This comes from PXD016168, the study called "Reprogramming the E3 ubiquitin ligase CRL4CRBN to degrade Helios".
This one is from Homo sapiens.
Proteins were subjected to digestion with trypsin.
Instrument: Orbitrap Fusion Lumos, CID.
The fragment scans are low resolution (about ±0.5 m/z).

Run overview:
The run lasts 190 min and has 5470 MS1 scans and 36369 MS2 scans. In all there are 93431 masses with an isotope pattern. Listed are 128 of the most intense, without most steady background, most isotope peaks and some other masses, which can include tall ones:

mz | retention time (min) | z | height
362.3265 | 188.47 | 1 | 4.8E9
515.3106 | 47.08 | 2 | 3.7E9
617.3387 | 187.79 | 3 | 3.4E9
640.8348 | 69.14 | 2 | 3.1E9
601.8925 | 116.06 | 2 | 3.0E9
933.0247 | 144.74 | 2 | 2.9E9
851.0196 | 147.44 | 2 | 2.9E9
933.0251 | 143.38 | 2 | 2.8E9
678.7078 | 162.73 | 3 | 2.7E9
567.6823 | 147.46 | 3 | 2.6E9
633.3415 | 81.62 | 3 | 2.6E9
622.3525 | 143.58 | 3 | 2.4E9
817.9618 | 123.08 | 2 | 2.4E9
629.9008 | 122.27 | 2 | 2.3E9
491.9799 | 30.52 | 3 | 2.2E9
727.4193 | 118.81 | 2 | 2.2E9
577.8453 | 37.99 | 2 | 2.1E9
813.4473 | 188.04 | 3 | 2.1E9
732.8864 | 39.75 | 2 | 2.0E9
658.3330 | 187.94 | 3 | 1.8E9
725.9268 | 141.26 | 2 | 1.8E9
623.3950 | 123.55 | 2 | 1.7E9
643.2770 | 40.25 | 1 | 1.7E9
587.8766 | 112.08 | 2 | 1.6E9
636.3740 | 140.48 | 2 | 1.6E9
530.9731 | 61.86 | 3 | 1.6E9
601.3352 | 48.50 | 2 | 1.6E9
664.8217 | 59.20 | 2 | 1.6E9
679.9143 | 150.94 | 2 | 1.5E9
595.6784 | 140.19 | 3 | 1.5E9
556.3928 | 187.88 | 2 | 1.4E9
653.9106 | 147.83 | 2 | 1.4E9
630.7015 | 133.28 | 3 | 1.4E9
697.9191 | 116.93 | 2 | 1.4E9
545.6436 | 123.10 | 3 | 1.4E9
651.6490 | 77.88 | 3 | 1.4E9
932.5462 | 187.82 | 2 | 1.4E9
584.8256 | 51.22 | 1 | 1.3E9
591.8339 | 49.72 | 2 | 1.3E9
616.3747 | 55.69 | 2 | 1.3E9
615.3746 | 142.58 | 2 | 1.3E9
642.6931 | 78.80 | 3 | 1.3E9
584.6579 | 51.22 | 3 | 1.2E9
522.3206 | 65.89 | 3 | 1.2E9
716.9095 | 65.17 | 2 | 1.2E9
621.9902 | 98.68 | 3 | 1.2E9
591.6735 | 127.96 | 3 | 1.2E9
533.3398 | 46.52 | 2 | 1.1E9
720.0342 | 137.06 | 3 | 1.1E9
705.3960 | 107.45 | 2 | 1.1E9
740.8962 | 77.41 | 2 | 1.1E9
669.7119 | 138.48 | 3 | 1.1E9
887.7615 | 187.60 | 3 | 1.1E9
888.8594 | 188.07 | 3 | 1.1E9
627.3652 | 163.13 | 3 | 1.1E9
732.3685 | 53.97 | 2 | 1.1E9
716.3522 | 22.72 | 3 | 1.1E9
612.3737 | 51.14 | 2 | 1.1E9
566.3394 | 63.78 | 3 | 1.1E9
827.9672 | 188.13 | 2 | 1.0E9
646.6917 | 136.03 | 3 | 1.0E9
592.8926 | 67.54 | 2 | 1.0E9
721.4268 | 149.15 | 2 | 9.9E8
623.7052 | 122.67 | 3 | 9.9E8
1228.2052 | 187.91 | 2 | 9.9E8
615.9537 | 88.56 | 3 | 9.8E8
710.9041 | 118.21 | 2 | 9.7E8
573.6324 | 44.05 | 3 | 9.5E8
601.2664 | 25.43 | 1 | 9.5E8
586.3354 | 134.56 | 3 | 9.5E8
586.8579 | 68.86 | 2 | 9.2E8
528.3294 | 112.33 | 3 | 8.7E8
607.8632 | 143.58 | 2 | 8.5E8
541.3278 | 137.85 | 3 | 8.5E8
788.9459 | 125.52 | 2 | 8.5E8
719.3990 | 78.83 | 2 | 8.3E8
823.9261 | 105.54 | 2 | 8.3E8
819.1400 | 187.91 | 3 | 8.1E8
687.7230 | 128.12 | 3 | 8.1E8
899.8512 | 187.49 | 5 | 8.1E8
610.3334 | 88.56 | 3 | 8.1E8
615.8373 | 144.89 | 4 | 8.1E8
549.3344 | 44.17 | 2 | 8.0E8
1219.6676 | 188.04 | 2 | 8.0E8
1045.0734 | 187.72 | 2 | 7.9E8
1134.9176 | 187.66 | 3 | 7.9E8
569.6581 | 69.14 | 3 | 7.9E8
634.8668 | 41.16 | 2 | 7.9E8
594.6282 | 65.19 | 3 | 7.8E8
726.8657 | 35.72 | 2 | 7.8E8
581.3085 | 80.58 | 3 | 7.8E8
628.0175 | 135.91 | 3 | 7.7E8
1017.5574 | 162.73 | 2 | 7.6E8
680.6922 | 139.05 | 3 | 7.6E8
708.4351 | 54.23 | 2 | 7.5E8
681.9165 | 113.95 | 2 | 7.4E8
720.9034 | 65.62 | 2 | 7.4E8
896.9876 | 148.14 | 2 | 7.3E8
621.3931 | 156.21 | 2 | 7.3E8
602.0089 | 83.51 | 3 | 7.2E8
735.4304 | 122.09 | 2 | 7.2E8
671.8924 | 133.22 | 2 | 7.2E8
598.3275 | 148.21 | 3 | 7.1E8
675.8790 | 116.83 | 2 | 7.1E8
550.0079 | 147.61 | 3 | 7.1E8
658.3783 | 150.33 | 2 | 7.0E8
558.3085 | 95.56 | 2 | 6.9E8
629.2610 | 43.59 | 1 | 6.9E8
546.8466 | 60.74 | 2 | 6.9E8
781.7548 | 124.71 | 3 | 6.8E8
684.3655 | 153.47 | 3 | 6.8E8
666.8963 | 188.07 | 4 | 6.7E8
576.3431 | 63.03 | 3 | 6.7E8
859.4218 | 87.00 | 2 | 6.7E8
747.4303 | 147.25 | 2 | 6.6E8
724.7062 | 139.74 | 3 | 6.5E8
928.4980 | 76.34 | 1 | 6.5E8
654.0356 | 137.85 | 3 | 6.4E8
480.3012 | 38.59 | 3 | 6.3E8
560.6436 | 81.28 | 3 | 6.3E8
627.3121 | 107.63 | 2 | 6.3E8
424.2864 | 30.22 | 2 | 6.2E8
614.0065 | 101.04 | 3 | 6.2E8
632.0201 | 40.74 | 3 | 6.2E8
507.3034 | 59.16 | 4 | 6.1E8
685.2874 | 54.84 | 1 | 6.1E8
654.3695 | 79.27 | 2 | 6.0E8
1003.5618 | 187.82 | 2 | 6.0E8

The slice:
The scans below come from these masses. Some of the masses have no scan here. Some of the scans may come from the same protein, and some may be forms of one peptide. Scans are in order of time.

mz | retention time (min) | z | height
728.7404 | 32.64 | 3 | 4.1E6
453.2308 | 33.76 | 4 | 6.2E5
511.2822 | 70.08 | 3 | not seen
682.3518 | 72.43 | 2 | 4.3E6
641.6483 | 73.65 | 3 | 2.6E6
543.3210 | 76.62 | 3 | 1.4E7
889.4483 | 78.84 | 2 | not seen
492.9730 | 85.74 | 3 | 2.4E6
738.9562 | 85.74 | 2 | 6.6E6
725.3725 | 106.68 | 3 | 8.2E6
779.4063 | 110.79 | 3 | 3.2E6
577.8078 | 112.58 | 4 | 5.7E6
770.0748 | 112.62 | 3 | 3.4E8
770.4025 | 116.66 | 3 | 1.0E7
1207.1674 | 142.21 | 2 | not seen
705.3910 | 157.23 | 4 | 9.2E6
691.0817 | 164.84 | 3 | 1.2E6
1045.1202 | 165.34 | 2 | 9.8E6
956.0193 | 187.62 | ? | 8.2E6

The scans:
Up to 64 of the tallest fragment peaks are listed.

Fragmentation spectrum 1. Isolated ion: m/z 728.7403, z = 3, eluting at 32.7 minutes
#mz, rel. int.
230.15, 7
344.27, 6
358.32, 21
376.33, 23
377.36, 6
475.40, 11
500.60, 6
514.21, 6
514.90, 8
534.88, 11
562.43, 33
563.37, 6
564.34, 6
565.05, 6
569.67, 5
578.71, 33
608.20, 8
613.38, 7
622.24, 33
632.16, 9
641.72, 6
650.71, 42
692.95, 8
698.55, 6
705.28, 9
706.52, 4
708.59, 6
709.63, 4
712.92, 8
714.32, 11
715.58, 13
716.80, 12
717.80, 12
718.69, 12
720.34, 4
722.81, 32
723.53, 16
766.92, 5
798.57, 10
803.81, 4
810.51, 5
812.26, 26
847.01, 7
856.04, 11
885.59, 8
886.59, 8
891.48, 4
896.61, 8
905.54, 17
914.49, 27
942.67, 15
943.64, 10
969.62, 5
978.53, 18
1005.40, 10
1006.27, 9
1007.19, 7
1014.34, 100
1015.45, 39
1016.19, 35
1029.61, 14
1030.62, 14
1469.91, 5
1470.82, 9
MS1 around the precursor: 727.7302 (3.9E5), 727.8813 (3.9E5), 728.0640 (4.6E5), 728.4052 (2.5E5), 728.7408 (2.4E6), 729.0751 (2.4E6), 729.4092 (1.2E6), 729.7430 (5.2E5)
Peptide: [+229.1629]-QK[+229.1629]PGGTQSGYC[+57.0215]SVK[+229.1629], 99%
Source protein: Transcriptional-regulating factor 1 (TRERF1, Q96PN7)
Fragment annotation:
y(1)+ 376.33
y(1)+ iso1 377.36
y(2)+ 475.40
y(3)+ 562.43
y(3)+ iso1 563.37
b(7)++ 578.71
b(8)++ 622.24
b(9)++ 650.71
b(2)-NH3+ 698.55
b(2)+ 715.58
precursor-H2O+++ 722.81
b(11)++ 812.26
y(5)+ 885.59
y(13)++ 914.49
y(6)+ 942.67
y(6)+ iso1 943.64
y(7)+ 1029.61
y(12)+ 1469.91

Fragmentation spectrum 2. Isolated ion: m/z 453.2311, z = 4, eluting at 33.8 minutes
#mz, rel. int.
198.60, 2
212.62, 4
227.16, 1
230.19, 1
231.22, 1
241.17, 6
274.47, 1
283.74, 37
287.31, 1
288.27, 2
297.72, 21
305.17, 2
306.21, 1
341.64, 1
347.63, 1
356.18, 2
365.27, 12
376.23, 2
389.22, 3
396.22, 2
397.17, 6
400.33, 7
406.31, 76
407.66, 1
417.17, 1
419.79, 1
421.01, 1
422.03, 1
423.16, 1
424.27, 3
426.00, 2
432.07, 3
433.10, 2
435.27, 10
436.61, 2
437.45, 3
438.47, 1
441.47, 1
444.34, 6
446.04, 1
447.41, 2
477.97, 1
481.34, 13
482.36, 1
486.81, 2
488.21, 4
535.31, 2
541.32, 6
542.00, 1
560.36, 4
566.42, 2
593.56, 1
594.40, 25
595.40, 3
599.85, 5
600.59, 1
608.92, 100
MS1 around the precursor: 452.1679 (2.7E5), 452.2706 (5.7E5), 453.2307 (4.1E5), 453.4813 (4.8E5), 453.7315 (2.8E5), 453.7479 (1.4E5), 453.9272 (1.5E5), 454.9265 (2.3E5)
Peptide: [+229.1629]-GHGIPFQDGHSC[+57.0215]LR, 99%
Source protein: Twinkle mtDNA helicase (TWNK, Q96RR1)
Fragment annotation:
b(4)++ 297.72
y(6)++ 365.27
a(2)+ 396.22
y(10)+++ or b(2)-H2O+ 406.31
b(2)+ 424.27
b(3)+ 481.34
b(3)+ iso1 482.36
y(4)+ 535.31
b(8)++ 541.32
y(9)++ 560.36
b(4)+ 594.40
b(4)+ iso1 595.40
y(10)++ 608.92

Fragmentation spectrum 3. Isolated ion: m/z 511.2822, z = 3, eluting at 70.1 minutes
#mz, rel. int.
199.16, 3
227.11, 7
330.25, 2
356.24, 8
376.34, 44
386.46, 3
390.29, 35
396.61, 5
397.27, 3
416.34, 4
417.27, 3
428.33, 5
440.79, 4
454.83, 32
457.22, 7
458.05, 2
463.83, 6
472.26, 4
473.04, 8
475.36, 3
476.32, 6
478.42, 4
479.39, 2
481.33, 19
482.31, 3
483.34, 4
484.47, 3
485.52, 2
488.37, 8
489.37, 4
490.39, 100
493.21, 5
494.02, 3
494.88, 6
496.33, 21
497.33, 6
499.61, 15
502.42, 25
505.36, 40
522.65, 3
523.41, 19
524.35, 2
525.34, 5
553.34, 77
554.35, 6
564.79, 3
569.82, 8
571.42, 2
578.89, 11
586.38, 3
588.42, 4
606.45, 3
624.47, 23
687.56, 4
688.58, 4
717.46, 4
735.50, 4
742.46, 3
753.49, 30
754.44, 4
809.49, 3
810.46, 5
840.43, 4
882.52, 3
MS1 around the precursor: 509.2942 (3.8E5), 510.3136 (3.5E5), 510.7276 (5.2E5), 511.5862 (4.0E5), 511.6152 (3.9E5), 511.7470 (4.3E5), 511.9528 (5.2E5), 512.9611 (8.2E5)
Peptide: [+229.1629]-WHPEETFK[+229.1629], 99%
Source protein: Nucleoporin Nup37 (NUP37, Q8NFH4)
Fragment annotation:
y(1)+ 376.34
b(4)++ 390.29
b(1)+ 416.34
b(5)++ 454.83
y(6)-H2O++ 481.33
y(6)++ 490.39
b(6)-H2O++ 496.33
y(2)+ 523.41
y(2)+ iso1 524.35
a(2)+ 525.34
b(2)+ 553.34
b(2)+ iso1 554.35
b(7)++ 578.89
y(3)-H2O+ 606.45
y(3)+ 624.47
y(4)+ 753.49
y(4)+ iso1 754.44
y(5)+ 882.52

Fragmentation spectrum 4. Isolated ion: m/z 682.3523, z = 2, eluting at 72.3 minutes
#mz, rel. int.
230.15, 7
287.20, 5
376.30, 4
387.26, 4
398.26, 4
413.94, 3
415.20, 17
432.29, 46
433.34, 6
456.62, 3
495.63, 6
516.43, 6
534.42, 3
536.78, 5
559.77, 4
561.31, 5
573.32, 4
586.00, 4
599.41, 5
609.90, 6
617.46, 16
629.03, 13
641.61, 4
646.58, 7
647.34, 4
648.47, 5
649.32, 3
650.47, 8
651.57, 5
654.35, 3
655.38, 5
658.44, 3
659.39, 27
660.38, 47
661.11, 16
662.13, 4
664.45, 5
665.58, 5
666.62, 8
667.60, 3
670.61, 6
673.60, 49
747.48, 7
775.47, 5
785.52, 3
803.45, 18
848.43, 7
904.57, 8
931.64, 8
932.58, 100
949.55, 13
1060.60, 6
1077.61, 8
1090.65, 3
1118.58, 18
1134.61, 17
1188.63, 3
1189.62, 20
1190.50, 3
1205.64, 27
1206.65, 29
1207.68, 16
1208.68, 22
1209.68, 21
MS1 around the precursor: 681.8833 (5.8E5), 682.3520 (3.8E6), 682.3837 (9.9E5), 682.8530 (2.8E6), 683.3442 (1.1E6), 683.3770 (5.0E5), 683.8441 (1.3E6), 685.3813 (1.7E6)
Peptide: [+229.1629]-GQTTWEWAR, 99%
Source protein: Probable palmitoyltransferase ZDHHC24 (ZDHHC24, Q6UX98)
Fragment annotation:
b(1)+ 287.20
a(2)+ 387.26
b(2)-NH3+ 398.26
b(2)+ or y(3)-NH3+ 415.20
y(3)+ 432.29
y(3)+ iso1 433.34
b(3)+ 516.43
y(4)+ 561.31
b(4)-H2O+ 599.41
b(4)+ 617.46
precursor-H2O++ 673.60
y(5)+ 747.48
a(5)+ 775.47
b(5)-H2O+ 785.52
b(5)+ 803.45
y(6)+ 848.43
b(6)+ 932.58
y(7)+ 949.55
y(8)-NH3+ 1060.60
y(8)+ 1077.61
b(7)+ 1118.58
b(8)+ 1189.62
b(8)+ iso1 1190.50

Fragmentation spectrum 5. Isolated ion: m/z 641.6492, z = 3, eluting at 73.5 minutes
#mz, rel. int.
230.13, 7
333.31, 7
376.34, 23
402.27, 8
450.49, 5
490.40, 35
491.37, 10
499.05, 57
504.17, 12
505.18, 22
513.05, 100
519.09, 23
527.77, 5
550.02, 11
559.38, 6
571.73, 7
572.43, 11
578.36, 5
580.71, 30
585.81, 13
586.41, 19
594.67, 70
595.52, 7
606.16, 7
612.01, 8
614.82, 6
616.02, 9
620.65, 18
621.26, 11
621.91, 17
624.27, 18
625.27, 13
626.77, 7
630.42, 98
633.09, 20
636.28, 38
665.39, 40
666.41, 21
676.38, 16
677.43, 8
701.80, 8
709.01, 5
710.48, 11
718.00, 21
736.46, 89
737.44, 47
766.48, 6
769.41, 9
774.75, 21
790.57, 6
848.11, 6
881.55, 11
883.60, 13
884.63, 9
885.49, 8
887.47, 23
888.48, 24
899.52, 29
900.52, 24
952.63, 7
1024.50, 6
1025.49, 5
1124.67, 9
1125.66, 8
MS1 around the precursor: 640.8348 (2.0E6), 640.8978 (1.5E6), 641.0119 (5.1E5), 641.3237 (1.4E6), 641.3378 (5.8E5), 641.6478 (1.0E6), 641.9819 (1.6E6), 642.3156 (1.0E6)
Peptide: [+229.1629]-MEWPNHYAC[+57.0215]EK[+229.1629], 99%
Source protein: Flap endonuclease GEN homolog 1 (GEN1, Q17RS7)
Fragment annotation:
y(1)+ 376.34
y(5)++ 450.49
b(2)+ 490.40
b(2)+ iso1 491.37
b(6)++ 513.05
y(6)++ 519.09
b(7)++ 594.67
y(8)++ 624.27
y(3)+ 665.39
y(3)+ iso1 666.41
b(3)+ 676.38
b(3)+ iso1 677.43
y(4)+ 736.46
y(4)+ iso1 737.44
b(10)++ 774.75
b(5)+ 887.47
y(5)+ 899.52
b(6)+ 1024.50

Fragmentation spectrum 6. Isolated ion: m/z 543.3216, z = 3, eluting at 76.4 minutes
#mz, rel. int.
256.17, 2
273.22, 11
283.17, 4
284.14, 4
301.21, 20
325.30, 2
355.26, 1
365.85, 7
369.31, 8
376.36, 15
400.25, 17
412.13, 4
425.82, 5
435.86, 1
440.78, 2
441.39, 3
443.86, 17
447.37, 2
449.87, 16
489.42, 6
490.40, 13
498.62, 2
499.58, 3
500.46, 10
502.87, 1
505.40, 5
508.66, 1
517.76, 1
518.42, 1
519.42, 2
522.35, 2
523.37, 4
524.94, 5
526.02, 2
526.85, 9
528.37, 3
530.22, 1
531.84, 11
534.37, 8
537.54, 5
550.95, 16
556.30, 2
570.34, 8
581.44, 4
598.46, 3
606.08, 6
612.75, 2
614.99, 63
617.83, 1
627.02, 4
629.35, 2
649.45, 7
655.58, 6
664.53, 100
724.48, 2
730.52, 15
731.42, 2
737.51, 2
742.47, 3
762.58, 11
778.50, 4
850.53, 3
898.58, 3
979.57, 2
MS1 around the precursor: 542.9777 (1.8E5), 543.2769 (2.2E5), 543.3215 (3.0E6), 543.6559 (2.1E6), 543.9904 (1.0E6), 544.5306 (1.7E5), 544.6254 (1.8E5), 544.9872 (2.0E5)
Peptide: NWVQTLRPVSAK[+229.1629], 99%
Source protein: Tripeptidyl-peptidase 2 (TPP2, P29144)
Fragment annotation:
a(2)+ 273.22
b(2)-H2O+ 283.17
b(2)-NH3+ 284.14
b(2)+ 301.21
y(5)++ 365.85
y(1)+ 376.36
b(3)+ 400.25
y(6)++ 443.86
b(7)++ 449.87
y(7)++ 500.46
b(4)+ 528.37
y(3)+ 534.37
y(8)++ 550.95
y(9)++ 614.99
b(11)++ 627.02
b(5)+ 629.35
y(10)++ 664.53
y(5)+ 730.52
y(5)+ iso1 731.42
b(6)+ 742.47
b(7)+ 898.58

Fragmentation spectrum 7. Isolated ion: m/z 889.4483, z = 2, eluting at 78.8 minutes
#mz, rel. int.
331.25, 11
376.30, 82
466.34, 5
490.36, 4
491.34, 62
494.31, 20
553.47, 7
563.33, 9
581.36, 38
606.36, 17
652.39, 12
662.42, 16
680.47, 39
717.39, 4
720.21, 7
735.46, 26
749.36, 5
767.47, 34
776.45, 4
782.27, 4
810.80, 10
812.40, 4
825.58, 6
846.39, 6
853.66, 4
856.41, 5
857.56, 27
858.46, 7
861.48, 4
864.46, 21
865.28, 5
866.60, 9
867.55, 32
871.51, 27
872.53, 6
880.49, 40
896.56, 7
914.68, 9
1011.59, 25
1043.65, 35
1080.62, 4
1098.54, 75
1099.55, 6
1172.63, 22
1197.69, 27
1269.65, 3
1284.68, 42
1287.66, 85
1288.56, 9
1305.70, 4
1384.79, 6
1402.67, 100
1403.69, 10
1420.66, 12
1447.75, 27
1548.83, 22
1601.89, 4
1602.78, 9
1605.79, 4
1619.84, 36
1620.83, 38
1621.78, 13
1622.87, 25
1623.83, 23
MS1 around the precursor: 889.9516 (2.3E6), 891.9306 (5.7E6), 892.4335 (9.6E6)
Peptide: [+229.1629]-TYSVSFEEDDK[+229.1629], 99%
Source protein: Transmembrane 9 superfamily member 2 (TM9SF2, Q99805)
Fragment annotation:
b(1)+ 331.25
y(1)+ 376.30
a(2)+ 466.34
y(2)+ 491.34
b(2)+ 494.31
a(3)+ 553.47
b(3)-H2O+ 563.33
b(3)+ 581.36
y(3)+ 606.36
a(4)+ 652.39
b(4)-H2O+ 662.42
b(4)+ 680.47
y(4)-H2O+ 717.39
y(4)+ 735.46
b(5)-H2O+ 749.36
b(5)+ 767.47
y(5)-H2O+ 846.39
y(5)+ 864.46
y(5)+ iso1 865.28
precursor-H2O++ 880.49
b(6)-H2O+ 896.56
b(6)+ 914.68
y(6)+ 1011.59
b(7)+ 1043.65
y(7)-H2O+ 1080.62
y(7)+ 1098.54
y(7)+ iso1 1099.55
b(8)+ 1172.63
y(8)+ 1197.69
b(9)-H2O+ 1269.65
y(9)+ 1284.68
b(9)+ 1287.66
b(9)+ iso1 1288.56
b(10)-H2O+ 1384.79
b(10)+ 1402.67
b(10)+ iso1 1403.69
y(10)+ 1447.75

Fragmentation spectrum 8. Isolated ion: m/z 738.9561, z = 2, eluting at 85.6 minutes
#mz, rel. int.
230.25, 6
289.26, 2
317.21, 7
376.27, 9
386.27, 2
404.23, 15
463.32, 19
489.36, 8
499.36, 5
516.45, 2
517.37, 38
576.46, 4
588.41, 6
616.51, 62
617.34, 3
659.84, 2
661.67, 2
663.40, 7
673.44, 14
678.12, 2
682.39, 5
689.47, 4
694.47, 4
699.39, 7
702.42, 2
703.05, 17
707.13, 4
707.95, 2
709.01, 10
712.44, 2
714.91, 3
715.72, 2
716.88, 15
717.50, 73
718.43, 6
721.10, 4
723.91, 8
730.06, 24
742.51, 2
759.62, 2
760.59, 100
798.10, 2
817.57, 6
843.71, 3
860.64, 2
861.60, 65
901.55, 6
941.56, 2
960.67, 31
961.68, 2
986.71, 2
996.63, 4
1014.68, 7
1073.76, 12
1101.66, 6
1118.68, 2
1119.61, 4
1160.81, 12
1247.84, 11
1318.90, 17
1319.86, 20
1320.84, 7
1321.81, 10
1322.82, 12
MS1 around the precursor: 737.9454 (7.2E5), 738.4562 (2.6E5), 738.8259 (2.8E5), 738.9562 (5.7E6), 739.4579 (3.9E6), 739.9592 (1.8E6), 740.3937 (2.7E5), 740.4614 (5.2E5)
Peptide: [+229.1629]-SSLVTPSISK[+229.1629], 99%
Source protein: Zinc finger protein 318 (ZNF318, Q5VUA4)
Fragment annotation:
a(1)+ 289.26
b(1)+ 317.21
a(2)+ or y(1)+ 376.27
b(2)-H2O+ 386.27
b(2)+ 404.23
y(2)+ 463.32
a(3)+ 489.36
b(3)-H2O+ 499.36
b(3)+ 517.37
y(3)+ 576.46
a(4)+ 588.41
b(4)+ 616.51
b(4)+ iso1 617.34
y(4)+ 663.40
a(5)+ 689.47
b(5)+ 717.50
b(5)+ iso1 718.43
precursor-H2O++ 730.06
y(5)-H2O+ 742.51
y(5)+ 760.59
y(6)-H2O+ 843.71
y(6)+ 861.60
b(7)+ 901.55
y(7)+ 960.67
y(7)+ iso1 961.68
b(8)-H2O+ 996.63
b(8)+ 1014.68
y(8)+ 1073.76
b(9)+ 1101.66
y(9)+ 1160.81

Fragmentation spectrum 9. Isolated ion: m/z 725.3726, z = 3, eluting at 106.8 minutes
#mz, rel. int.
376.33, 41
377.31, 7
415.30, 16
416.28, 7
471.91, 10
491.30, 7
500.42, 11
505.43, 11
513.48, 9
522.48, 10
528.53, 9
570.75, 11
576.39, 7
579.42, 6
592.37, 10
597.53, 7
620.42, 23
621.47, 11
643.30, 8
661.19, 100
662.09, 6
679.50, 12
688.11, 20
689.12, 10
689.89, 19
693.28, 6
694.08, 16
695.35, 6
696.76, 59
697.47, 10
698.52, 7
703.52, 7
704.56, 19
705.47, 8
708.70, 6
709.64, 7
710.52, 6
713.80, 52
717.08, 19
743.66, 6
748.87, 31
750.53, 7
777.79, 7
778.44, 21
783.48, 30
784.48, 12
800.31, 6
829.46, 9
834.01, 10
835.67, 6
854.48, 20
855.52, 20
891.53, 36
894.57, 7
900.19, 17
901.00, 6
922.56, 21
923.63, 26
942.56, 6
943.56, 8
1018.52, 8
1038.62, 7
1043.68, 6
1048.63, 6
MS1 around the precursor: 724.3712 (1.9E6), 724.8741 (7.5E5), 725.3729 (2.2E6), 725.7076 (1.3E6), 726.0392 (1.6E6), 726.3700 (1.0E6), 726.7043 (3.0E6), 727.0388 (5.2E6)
Peptide: [+229.1629]-DGAQEVLTNYAYDEK[+229.1629], 99%
Source protein: TATA box-binding protein-associated factor RNA polymerase I subunit A (TAF1A, Q15573)
Fragment annotation:
y(1)+ 376.33
y(1)+ iso1 377.31
b(7)++ 471.91
y(2)+ 505.43
b(8)-H2O++ 513.48
b(8)++ 522.48
b(9)++ 579.42
y(3)+ 620.42
y(3)+ iso1 621.47
b(10)++ 661.19
b(11)++ 696.76
y(4)+ 783.48
y(4)+ iso1 784.48
b(6)+ 829.46
y(5)+ 854.48
b(14)++ 900.19
b(7)+ 942.56
b(8)+ 1043.68

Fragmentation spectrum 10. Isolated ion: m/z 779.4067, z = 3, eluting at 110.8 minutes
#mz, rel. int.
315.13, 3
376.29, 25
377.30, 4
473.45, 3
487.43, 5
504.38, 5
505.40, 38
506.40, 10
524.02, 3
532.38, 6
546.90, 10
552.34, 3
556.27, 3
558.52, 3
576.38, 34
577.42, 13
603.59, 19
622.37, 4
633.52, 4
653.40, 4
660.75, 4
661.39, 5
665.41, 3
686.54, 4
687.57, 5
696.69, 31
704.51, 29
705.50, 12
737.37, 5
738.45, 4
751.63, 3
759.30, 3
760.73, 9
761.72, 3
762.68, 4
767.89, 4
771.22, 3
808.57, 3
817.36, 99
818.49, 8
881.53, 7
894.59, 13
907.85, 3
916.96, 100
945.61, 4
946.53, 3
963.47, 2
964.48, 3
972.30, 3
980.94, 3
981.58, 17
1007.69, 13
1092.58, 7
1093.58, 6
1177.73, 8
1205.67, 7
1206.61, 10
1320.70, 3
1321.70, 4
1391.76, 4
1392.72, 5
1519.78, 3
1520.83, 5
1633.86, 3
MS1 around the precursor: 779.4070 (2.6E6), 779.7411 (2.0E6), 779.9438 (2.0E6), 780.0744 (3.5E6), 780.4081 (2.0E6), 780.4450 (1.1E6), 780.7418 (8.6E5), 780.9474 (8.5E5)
Peptide: [+229.1629]-QYTS[+27.9949]PEEIDAQLQAEK[+229.1629], 70%; or [+229.1629]-QYT[+27.9949]SPEEIDAQLQAEK[+229.1629], 15%
The fragments leave the site open.
Source protein: 28 kDa heat- and acid-stable phosphoprotein (PDAP1, Q13442)
Fragment annotation, assuming the first:
y(1)+ 376.29
y(1)+ iso1 377.30
y(2)-H2O+ 487.43
b(2)-NH3+ 504.38
y(2)+ 505.40
y(2)+ iso1 506.40
b(7)++ 546.90
y(3)+ 576.38
y(3)+ iso1 577.42
b(8)++ 603.59
b(3)+ 622.37
y(4)-H2O+ 686.54
b(10)++ 696.69
y(4)+ 704.51
y(4)+ iso1 705.50
b(4)+ 737.37
b(11)++ 760.73
b(12)++ 817.36
y(6)+ 945.61
b(6)+ 963.47
b(7)+ 1092.58
b(7)+ iso1 1093.58
b(8)+ 1205.67
b(9)+ 1320.70
b(10)+ 1391.76
b(11)+ 1519.78

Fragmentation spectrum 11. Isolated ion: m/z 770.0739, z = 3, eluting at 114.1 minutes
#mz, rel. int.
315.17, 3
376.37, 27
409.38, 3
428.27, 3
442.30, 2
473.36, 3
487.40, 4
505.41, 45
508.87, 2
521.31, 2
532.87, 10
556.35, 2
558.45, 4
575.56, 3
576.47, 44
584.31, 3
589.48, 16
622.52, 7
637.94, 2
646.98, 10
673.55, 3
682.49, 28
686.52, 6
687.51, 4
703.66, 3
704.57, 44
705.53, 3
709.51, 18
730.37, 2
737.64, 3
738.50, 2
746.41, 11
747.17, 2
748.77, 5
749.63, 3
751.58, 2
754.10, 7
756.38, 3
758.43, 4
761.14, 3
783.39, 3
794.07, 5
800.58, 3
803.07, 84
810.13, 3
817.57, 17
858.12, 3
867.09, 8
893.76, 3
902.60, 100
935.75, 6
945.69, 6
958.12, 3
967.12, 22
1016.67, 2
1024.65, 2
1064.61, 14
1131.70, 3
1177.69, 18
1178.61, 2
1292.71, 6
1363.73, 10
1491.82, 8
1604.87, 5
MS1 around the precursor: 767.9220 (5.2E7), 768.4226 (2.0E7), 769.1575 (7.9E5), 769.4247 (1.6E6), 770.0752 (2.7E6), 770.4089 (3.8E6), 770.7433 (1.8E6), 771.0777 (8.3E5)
Peptide: [+229.1629]-QYTSPEEIDAQLQAEK[+229.1629], 99%
Source protein: 28 kDa heat- and acid-stable phosphoprotein (PDAP1, Q13442)
Fragment annotation:
y(1)+ 376.37
y(5)++ 409.38
y(6)++ 473.36
y(2)-H2O+ 487.40
y(2)+ 505.41
y(7)++ 508.87
b(2)+ 521.31
b(7)++ 532.87
y(3)-H2O+ 558.45
y(3)+ 576.47
b(8)++ 589.48
b(3)+ 622.52
b(9)-H2O++ 637.94
b(9)++ 646.98
b(10)-H2O++ 673.55
b(10)++ 682.49
y(4)-H2O+ 686.52
y(4)+ 704.57
y(4)+ iso1 705.53
b(4)+ 709.51
b(11)-H2O++ 737.64
b(11)++ 746.41
b(12)-H2O++ 794.07
b(12)++ 803.07
y(5)+ 817.57
b(13)-H2O++ 858.12
b(13)++ 867.09
b(14)++ 902.60
y(6)+ 945.69
b(15)-H2O++ 958.12
b(15)++ or y(15)-H2O++ 967.12
y(7)+ 1016.67
b(7)+ 1064.61
y(8)+ 1131.70
b(8)+ 1177.69
b(8)+ iso1 1178.61
b(9)+ 1292.71
b(10)+ 1363.73
b(11)+ 1491.82
b(12)+ 1604.87

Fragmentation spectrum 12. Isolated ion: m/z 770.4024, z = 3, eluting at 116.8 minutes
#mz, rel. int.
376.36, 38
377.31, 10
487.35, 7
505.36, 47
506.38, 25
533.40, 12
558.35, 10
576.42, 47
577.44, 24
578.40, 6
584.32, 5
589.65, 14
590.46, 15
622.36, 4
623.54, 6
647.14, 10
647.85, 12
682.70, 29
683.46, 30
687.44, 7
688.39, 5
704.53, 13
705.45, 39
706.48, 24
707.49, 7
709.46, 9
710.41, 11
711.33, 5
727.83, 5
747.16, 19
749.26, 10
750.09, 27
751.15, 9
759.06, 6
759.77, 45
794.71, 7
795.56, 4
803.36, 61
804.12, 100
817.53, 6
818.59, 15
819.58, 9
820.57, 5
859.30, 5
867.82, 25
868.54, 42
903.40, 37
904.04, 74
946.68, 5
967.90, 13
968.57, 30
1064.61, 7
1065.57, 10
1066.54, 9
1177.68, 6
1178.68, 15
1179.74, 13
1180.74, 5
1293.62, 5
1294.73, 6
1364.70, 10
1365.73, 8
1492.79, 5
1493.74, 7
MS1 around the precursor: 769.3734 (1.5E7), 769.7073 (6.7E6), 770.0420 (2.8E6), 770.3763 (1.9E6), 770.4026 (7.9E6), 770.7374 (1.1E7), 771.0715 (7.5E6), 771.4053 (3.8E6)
Relative to scan 11, the neutral mass is about 0.99 Da heavier. Shared peaks include scan 11's b(10)++, b(12)++, y(1)+, y(2)+, y(3)+, y(4)+ and y(5)+.
Peptide: [+229.1629]-Q[+0.9840]YTSPEEIDAQLQAEK[+229.1629], 90%
Source protein: 28 kDa heat- and acid-stable phosphoprotein (PDAP1, Q13442)
Fragment annotation:
y(1)+ 376.36
y(1)+ iso1 377.31
y(2)-H2O+ 487.35
y(2)+ 505.36
b(7)++ 533.40
y(3)+ 576.42
y(3)+ iso1 577.44
b(10)++ 682.70
y(4)+ 704.53
b(4)+ 710.41
b(4)+ iso1 711.33
b(11)++ 747.16
b(12)-H2O++ 794.71
b(12)++ 803.36
y(5)+ 817.53
b(13)++ 867.82
b(14)++ 903.40
b(7)+ 1065.57
b(8)+ 1178.68
b(8)+ iso1 1179.74
b(9)+ 1293.62
b(10)+ 1364.70
b(10)+ iso1 1365.73
b(11)+ 1492.79

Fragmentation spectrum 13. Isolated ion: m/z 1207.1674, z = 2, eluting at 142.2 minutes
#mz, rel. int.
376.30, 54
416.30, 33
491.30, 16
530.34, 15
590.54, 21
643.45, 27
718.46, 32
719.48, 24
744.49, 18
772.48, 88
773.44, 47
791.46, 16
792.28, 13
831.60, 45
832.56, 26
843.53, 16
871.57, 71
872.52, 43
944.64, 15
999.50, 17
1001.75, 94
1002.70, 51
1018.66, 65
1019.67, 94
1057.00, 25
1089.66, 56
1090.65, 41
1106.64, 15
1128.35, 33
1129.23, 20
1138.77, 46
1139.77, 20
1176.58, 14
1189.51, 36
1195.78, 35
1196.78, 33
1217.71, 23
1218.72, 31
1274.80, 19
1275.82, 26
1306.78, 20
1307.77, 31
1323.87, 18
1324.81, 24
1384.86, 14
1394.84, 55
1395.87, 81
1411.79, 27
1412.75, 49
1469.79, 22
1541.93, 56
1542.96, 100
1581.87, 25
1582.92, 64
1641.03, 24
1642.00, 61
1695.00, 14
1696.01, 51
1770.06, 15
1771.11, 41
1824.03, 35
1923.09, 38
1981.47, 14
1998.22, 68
Peptide: [+229.1629]-ADNIEVFAQGHGIIQVDK[+229.1629] with an M+1 precursor, 90%; or [+229.1629]-ADNIEVFAQGHGIIQ[+0.9840]VDK[+229.1629], 5%; or [+229.1629]-ADNIEVFAQ[+0.9840]GHGIIQVDK[+229.1629], 5%
The 1 Da shift has two readings: isotope or deamidation.
Source protein: Tripeptidyl-peptidase 2 (TPP2, P29144)
Fragment annotation, assuming the first:
y(1)+ 376.30
b(2)+ 416.30
y(2)+ 491.30
b(3)+ 530.34
y(3)+ 590.54
b(4)+ 643.45
y(4)+ 718.46
a(5)+ 744.49
b(5)+ 772.48
b(5)+ iso1 773.44
b(13)++ 791.46
y(5)+ 831.60
y(5)+ iso1 832.56
a(6)+ 843.53
b(6)+ 871.57
b(6)+ iso1 872.52
y(6)+ 944.64
y(16)++ 999.50
y(7)+ 1001.75
y(7)+ iso1 1002.70
b(7)+ 1018.66
y(17)++ 1057.00
b(8)+ 1089.66
b(8)+ iso1 1090.65
y(8)+ 1138.77
y(8)+ iso1 1139.77
y(9)+ 1195.78
b(9)+ 1217.71
b(10)+ 1274.80
y(10)-NH3+ 1306.78
y(10)+ 1323.87
y(11)+ 1394.84
b(11)+ 1411.79
y(12)+ 1541.93
b(13)+ 1581.87
y(13)+ 1641.03
b(14)+ 1695.00
y(14)+ 1770.06

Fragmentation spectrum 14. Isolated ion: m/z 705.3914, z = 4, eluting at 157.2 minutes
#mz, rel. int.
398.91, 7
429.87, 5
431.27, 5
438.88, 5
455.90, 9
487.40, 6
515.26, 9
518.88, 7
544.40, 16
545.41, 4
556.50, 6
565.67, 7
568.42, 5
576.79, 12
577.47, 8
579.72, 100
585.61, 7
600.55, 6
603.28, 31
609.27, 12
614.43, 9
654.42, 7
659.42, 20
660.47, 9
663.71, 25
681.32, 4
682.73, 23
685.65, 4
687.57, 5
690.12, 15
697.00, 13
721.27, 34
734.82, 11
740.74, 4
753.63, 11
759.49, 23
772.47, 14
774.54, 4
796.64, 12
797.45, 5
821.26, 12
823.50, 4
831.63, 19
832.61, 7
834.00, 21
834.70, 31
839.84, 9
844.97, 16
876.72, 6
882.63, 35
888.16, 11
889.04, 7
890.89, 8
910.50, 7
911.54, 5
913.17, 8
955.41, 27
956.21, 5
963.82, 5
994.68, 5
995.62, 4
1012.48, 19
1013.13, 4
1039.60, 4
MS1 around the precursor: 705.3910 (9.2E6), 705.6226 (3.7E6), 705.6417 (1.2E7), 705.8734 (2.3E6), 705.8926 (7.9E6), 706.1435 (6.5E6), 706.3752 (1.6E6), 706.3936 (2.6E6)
Peptide: [+229.1629]-ATLVWK[+229.1629]PWPELENHDLQQR, 99%
Source protein: Transcriptional-regulating factor 1 (TRERF1, Q96PN7)
Fragment annotation:
y(3)+ 431.27
y(7)++ 455.90
a(3)+ 487.40
b(3)+ 515.26
y(4)+ 544.40
y(4)+ iso1 545.41
y(9)++ 576.79
b(6)++ 579.72
b(4)+ 614.43
y(5)+ 659.42
y(5)+ iso1 660.47
y(11)++ 690.12
y(6)+ 796.64
y(6)+ iso1 797.45
y(13)++ 831.63
b(10)++ 834.00
b(17)+++ 839.84
b(18)+++ 882.63
b(11)++ 890.89
y(7)+ 910.50
y(7)+ iso1 911.54
b(12)++ 955.41
b(13)++ 1012.48
y(8)+ 1039.60

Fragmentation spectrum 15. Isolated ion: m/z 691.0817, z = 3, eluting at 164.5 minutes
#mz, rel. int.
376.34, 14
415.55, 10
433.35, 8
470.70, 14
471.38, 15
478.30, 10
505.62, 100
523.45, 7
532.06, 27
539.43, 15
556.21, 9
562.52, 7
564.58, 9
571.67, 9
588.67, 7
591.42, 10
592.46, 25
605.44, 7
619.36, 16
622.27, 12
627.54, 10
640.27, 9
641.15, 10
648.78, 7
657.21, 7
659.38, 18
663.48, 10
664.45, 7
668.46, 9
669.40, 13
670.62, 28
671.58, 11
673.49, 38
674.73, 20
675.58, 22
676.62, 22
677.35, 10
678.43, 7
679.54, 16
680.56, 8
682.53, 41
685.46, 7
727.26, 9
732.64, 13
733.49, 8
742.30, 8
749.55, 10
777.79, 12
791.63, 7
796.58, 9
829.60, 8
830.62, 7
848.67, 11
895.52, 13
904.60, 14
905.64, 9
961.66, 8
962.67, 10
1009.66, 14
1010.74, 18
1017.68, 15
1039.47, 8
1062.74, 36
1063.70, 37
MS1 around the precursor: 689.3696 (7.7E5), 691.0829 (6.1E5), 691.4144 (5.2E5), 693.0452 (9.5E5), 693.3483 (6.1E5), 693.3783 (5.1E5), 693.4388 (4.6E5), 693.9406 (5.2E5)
Peptide: [+229.1629]-YVVVTGITPT[-18.0106]PLGEGK[+229.1629], 85%
Source protein: C-1-tetrahydrofolate synthase, cytoplasmic (MTHFD1, P11586)
Fragment annotation:
y(1)+ 376.34
y(2)+ 433.35
y(8)++ 505.62
b(8)++ 532.06
y(9)++ 556.21
y(3)+ 562.52
b(3)+ 591.42
y(4)+ 619.36
y(11)++ 641.15
b(11)++ 670.62
y(12)-H2O++ 682.53
b(12)++ 727.26
y(5)+ or y(13)-NH3++ 732.64
b(5)+ 791.63
y(6)+ 829.60
b(15)++ or b(6)+ 848.67
b(7)+ 961.66
y(8)+ 1009.66
b(8)+ 1062.74

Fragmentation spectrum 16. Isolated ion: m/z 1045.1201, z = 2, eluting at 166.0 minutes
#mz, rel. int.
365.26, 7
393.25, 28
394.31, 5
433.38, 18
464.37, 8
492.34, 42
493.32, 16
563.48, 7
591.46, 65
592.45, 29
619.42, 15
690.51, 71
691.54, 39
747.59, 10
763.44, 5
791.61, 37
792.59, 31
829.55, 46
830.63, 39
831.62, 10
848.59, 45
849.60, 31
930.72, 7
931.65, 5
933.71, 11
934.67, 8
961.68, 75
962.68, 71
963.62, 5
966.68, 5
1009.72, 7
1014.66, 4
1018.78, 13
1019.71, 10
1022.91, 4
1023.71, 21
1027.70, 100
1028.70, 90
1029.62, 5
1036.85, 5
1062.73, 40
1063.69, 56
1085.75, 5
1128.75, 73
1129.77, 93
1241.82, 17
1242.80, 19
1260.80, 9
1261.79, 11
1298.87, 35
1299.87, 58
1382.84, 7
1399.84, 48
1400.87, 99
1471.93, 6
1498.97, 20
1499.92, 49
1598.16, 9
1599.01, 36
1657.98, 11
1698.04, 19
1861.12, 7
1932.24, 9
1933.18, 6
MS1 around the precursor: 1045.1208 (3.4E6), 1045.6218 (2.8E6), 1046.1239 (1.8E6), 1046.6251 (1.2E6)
Relative to scan 15, the neutral mass is about 18.00 Da heavier. The peaks in common include that scan's b(3)+, b(5)+, b(7)+, b(8)+, y(2)+, y(4)+ and y(6)+. Moved by the same mass: scan 15's y(8)+ to 1027.70.
Peptide: [+229.1629]-YVVVTGITPTPLGEGK[+229.1629], 99%
Source protein: C-1-tetrahydrofolate synthase, cytoplasmic (MTHFD1, P11586)
Fragment annotation:
a(1)+ 365.26
b(1)+ 393.25
b(1)+ iso1 394.31
y(2)+ 433.38
a(2)+ 464.37
b(2)+ 492.34
b(2)+ iso1 493.32
a(3)+ 563.48
b(3)+ 591.46
b(3)+ iso1 592.45
y(4)+ 619.42
b(4)+ 690.51
b(4)+ iso1 691.54
a(5)+ 763.44
b(5)+ 791.61
y(6)+ 829.55
b(6)+ 848.59
b(6)+ iso1 849.60
y(7)+ 930.72
y(7)+ iso1 931.65
a(7)+ 933.71
b(7)+ 961.68
y(8)-H2O+ 1009.72
y(8)+ 1027.70
b(8)+ 1062.73
y(9)+ 1128.75
y(10)+ 1241.82
b(10)-H2O+ 1242.80
b(10)+ 1260.80
y(11)+ 1298.87
y(12)-NH3+ 1382.84
y(12)+ 1399.84
y(13)+ 1498.97
y(14)+ 1598.16

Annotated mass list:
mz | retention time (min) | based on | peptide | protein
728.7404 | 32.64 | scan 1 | [+229.1629]-QK[+229.1629]PGGTQSGYC[+57.0215]SVK[+229.1629] | TRERF1
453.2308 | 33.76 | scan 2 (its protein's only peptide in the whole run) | [+229.1629]-GHGIPFQDGHSC[+57.0215]LR | TWNK (rests on one peptide)
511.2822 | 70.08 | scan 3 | [+229.1629]-WHPEETFK[+229.1629] | NUP37
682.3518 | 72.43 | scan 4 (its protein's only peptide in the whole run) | [+229.1629]-GQTTWEWAR | ZDHHC24 (rests on one peptide)
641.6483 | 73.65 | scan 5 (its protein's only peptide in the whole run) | [+229.1629]-MEWPNHYAC[+57.0215]EK[+229.1629] | GEN1 (rests on one peptide)
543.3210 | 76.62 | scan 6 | NWVQTLRPVSAK[+229.1629] | TPP2
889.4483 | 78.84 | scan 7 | [+229.1629]-TYSVSFEEDDK[+229.1629] | TM9SF2
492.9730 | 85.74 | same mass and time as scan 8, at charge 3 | [+229.1629]-SSLVTPSISK[+229.1629] | ZNF318
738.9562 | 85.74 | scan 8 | [+229.1629]-SSLVTPSISK[+229.1629] | ZNF318
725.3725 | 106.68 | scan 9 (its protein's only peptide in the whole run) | [+229.1629]-DGAQEVLTNYAYDEK[+229.1629] | TAF1A (rests on one peptide)
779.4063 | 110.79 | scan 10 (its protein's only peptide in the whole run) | [+229.1629]-QYTS[+27.9949]PEEIDAQLQAEK[+229.1629] (site uncertain) | PDAP1 (rests on one peptide)
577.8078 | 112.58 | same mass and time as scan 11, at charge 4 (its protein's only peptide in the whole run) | [+229.1629]-QYTSPEEIDAQLQAEK[+229.1629] | PDAP1 (rests on one peptide)
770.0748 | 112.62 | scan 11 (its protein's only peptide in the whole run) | [+229.1629]-QYTSPEEIDAQLQAEK[+229.1629] | PDAP1 (rests on one peptide)
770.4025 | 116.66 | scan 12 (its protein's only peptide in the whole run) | [+229.1629]-Q[+0.9840]YTSPEEIDAQLQAEK[+229.1629] | PDAP1 (rests on one peptide)
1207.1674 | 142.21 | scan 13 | [+229.1629]-ADNIEVFAQGHGIIQVDK[+229.1629] with an M+1 precursor | TPP2
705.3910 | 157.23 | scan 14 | [+229.1629]-ATLVWK[+229.1629]PWPELENHDLQQR | TRERF1
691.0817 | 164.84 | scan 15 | [+229.1629]-YVVVTGITPT[-18.0106]PLGEGK[+229.1629] | MTHFD1
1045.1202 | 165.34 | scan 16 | [+229.1629]-YVVVTGITPTPLGEGK[+229.1629] | MTHFD1
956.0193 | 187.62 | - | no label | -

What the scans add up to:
- Scans 1 and 14: 2 peptides of Transcriptional-regulating factor 1 (TRERF1, Q96PN7). These scans cover residues 807-825 and 1055-1068 of its 1200 residues.
- Scans 6 and 13: 2 peptides of Tripeptidyl-peptidase 2 (TPP2, P29144). These scans cover residues 489-506 and 792-803 of its 1249 residues.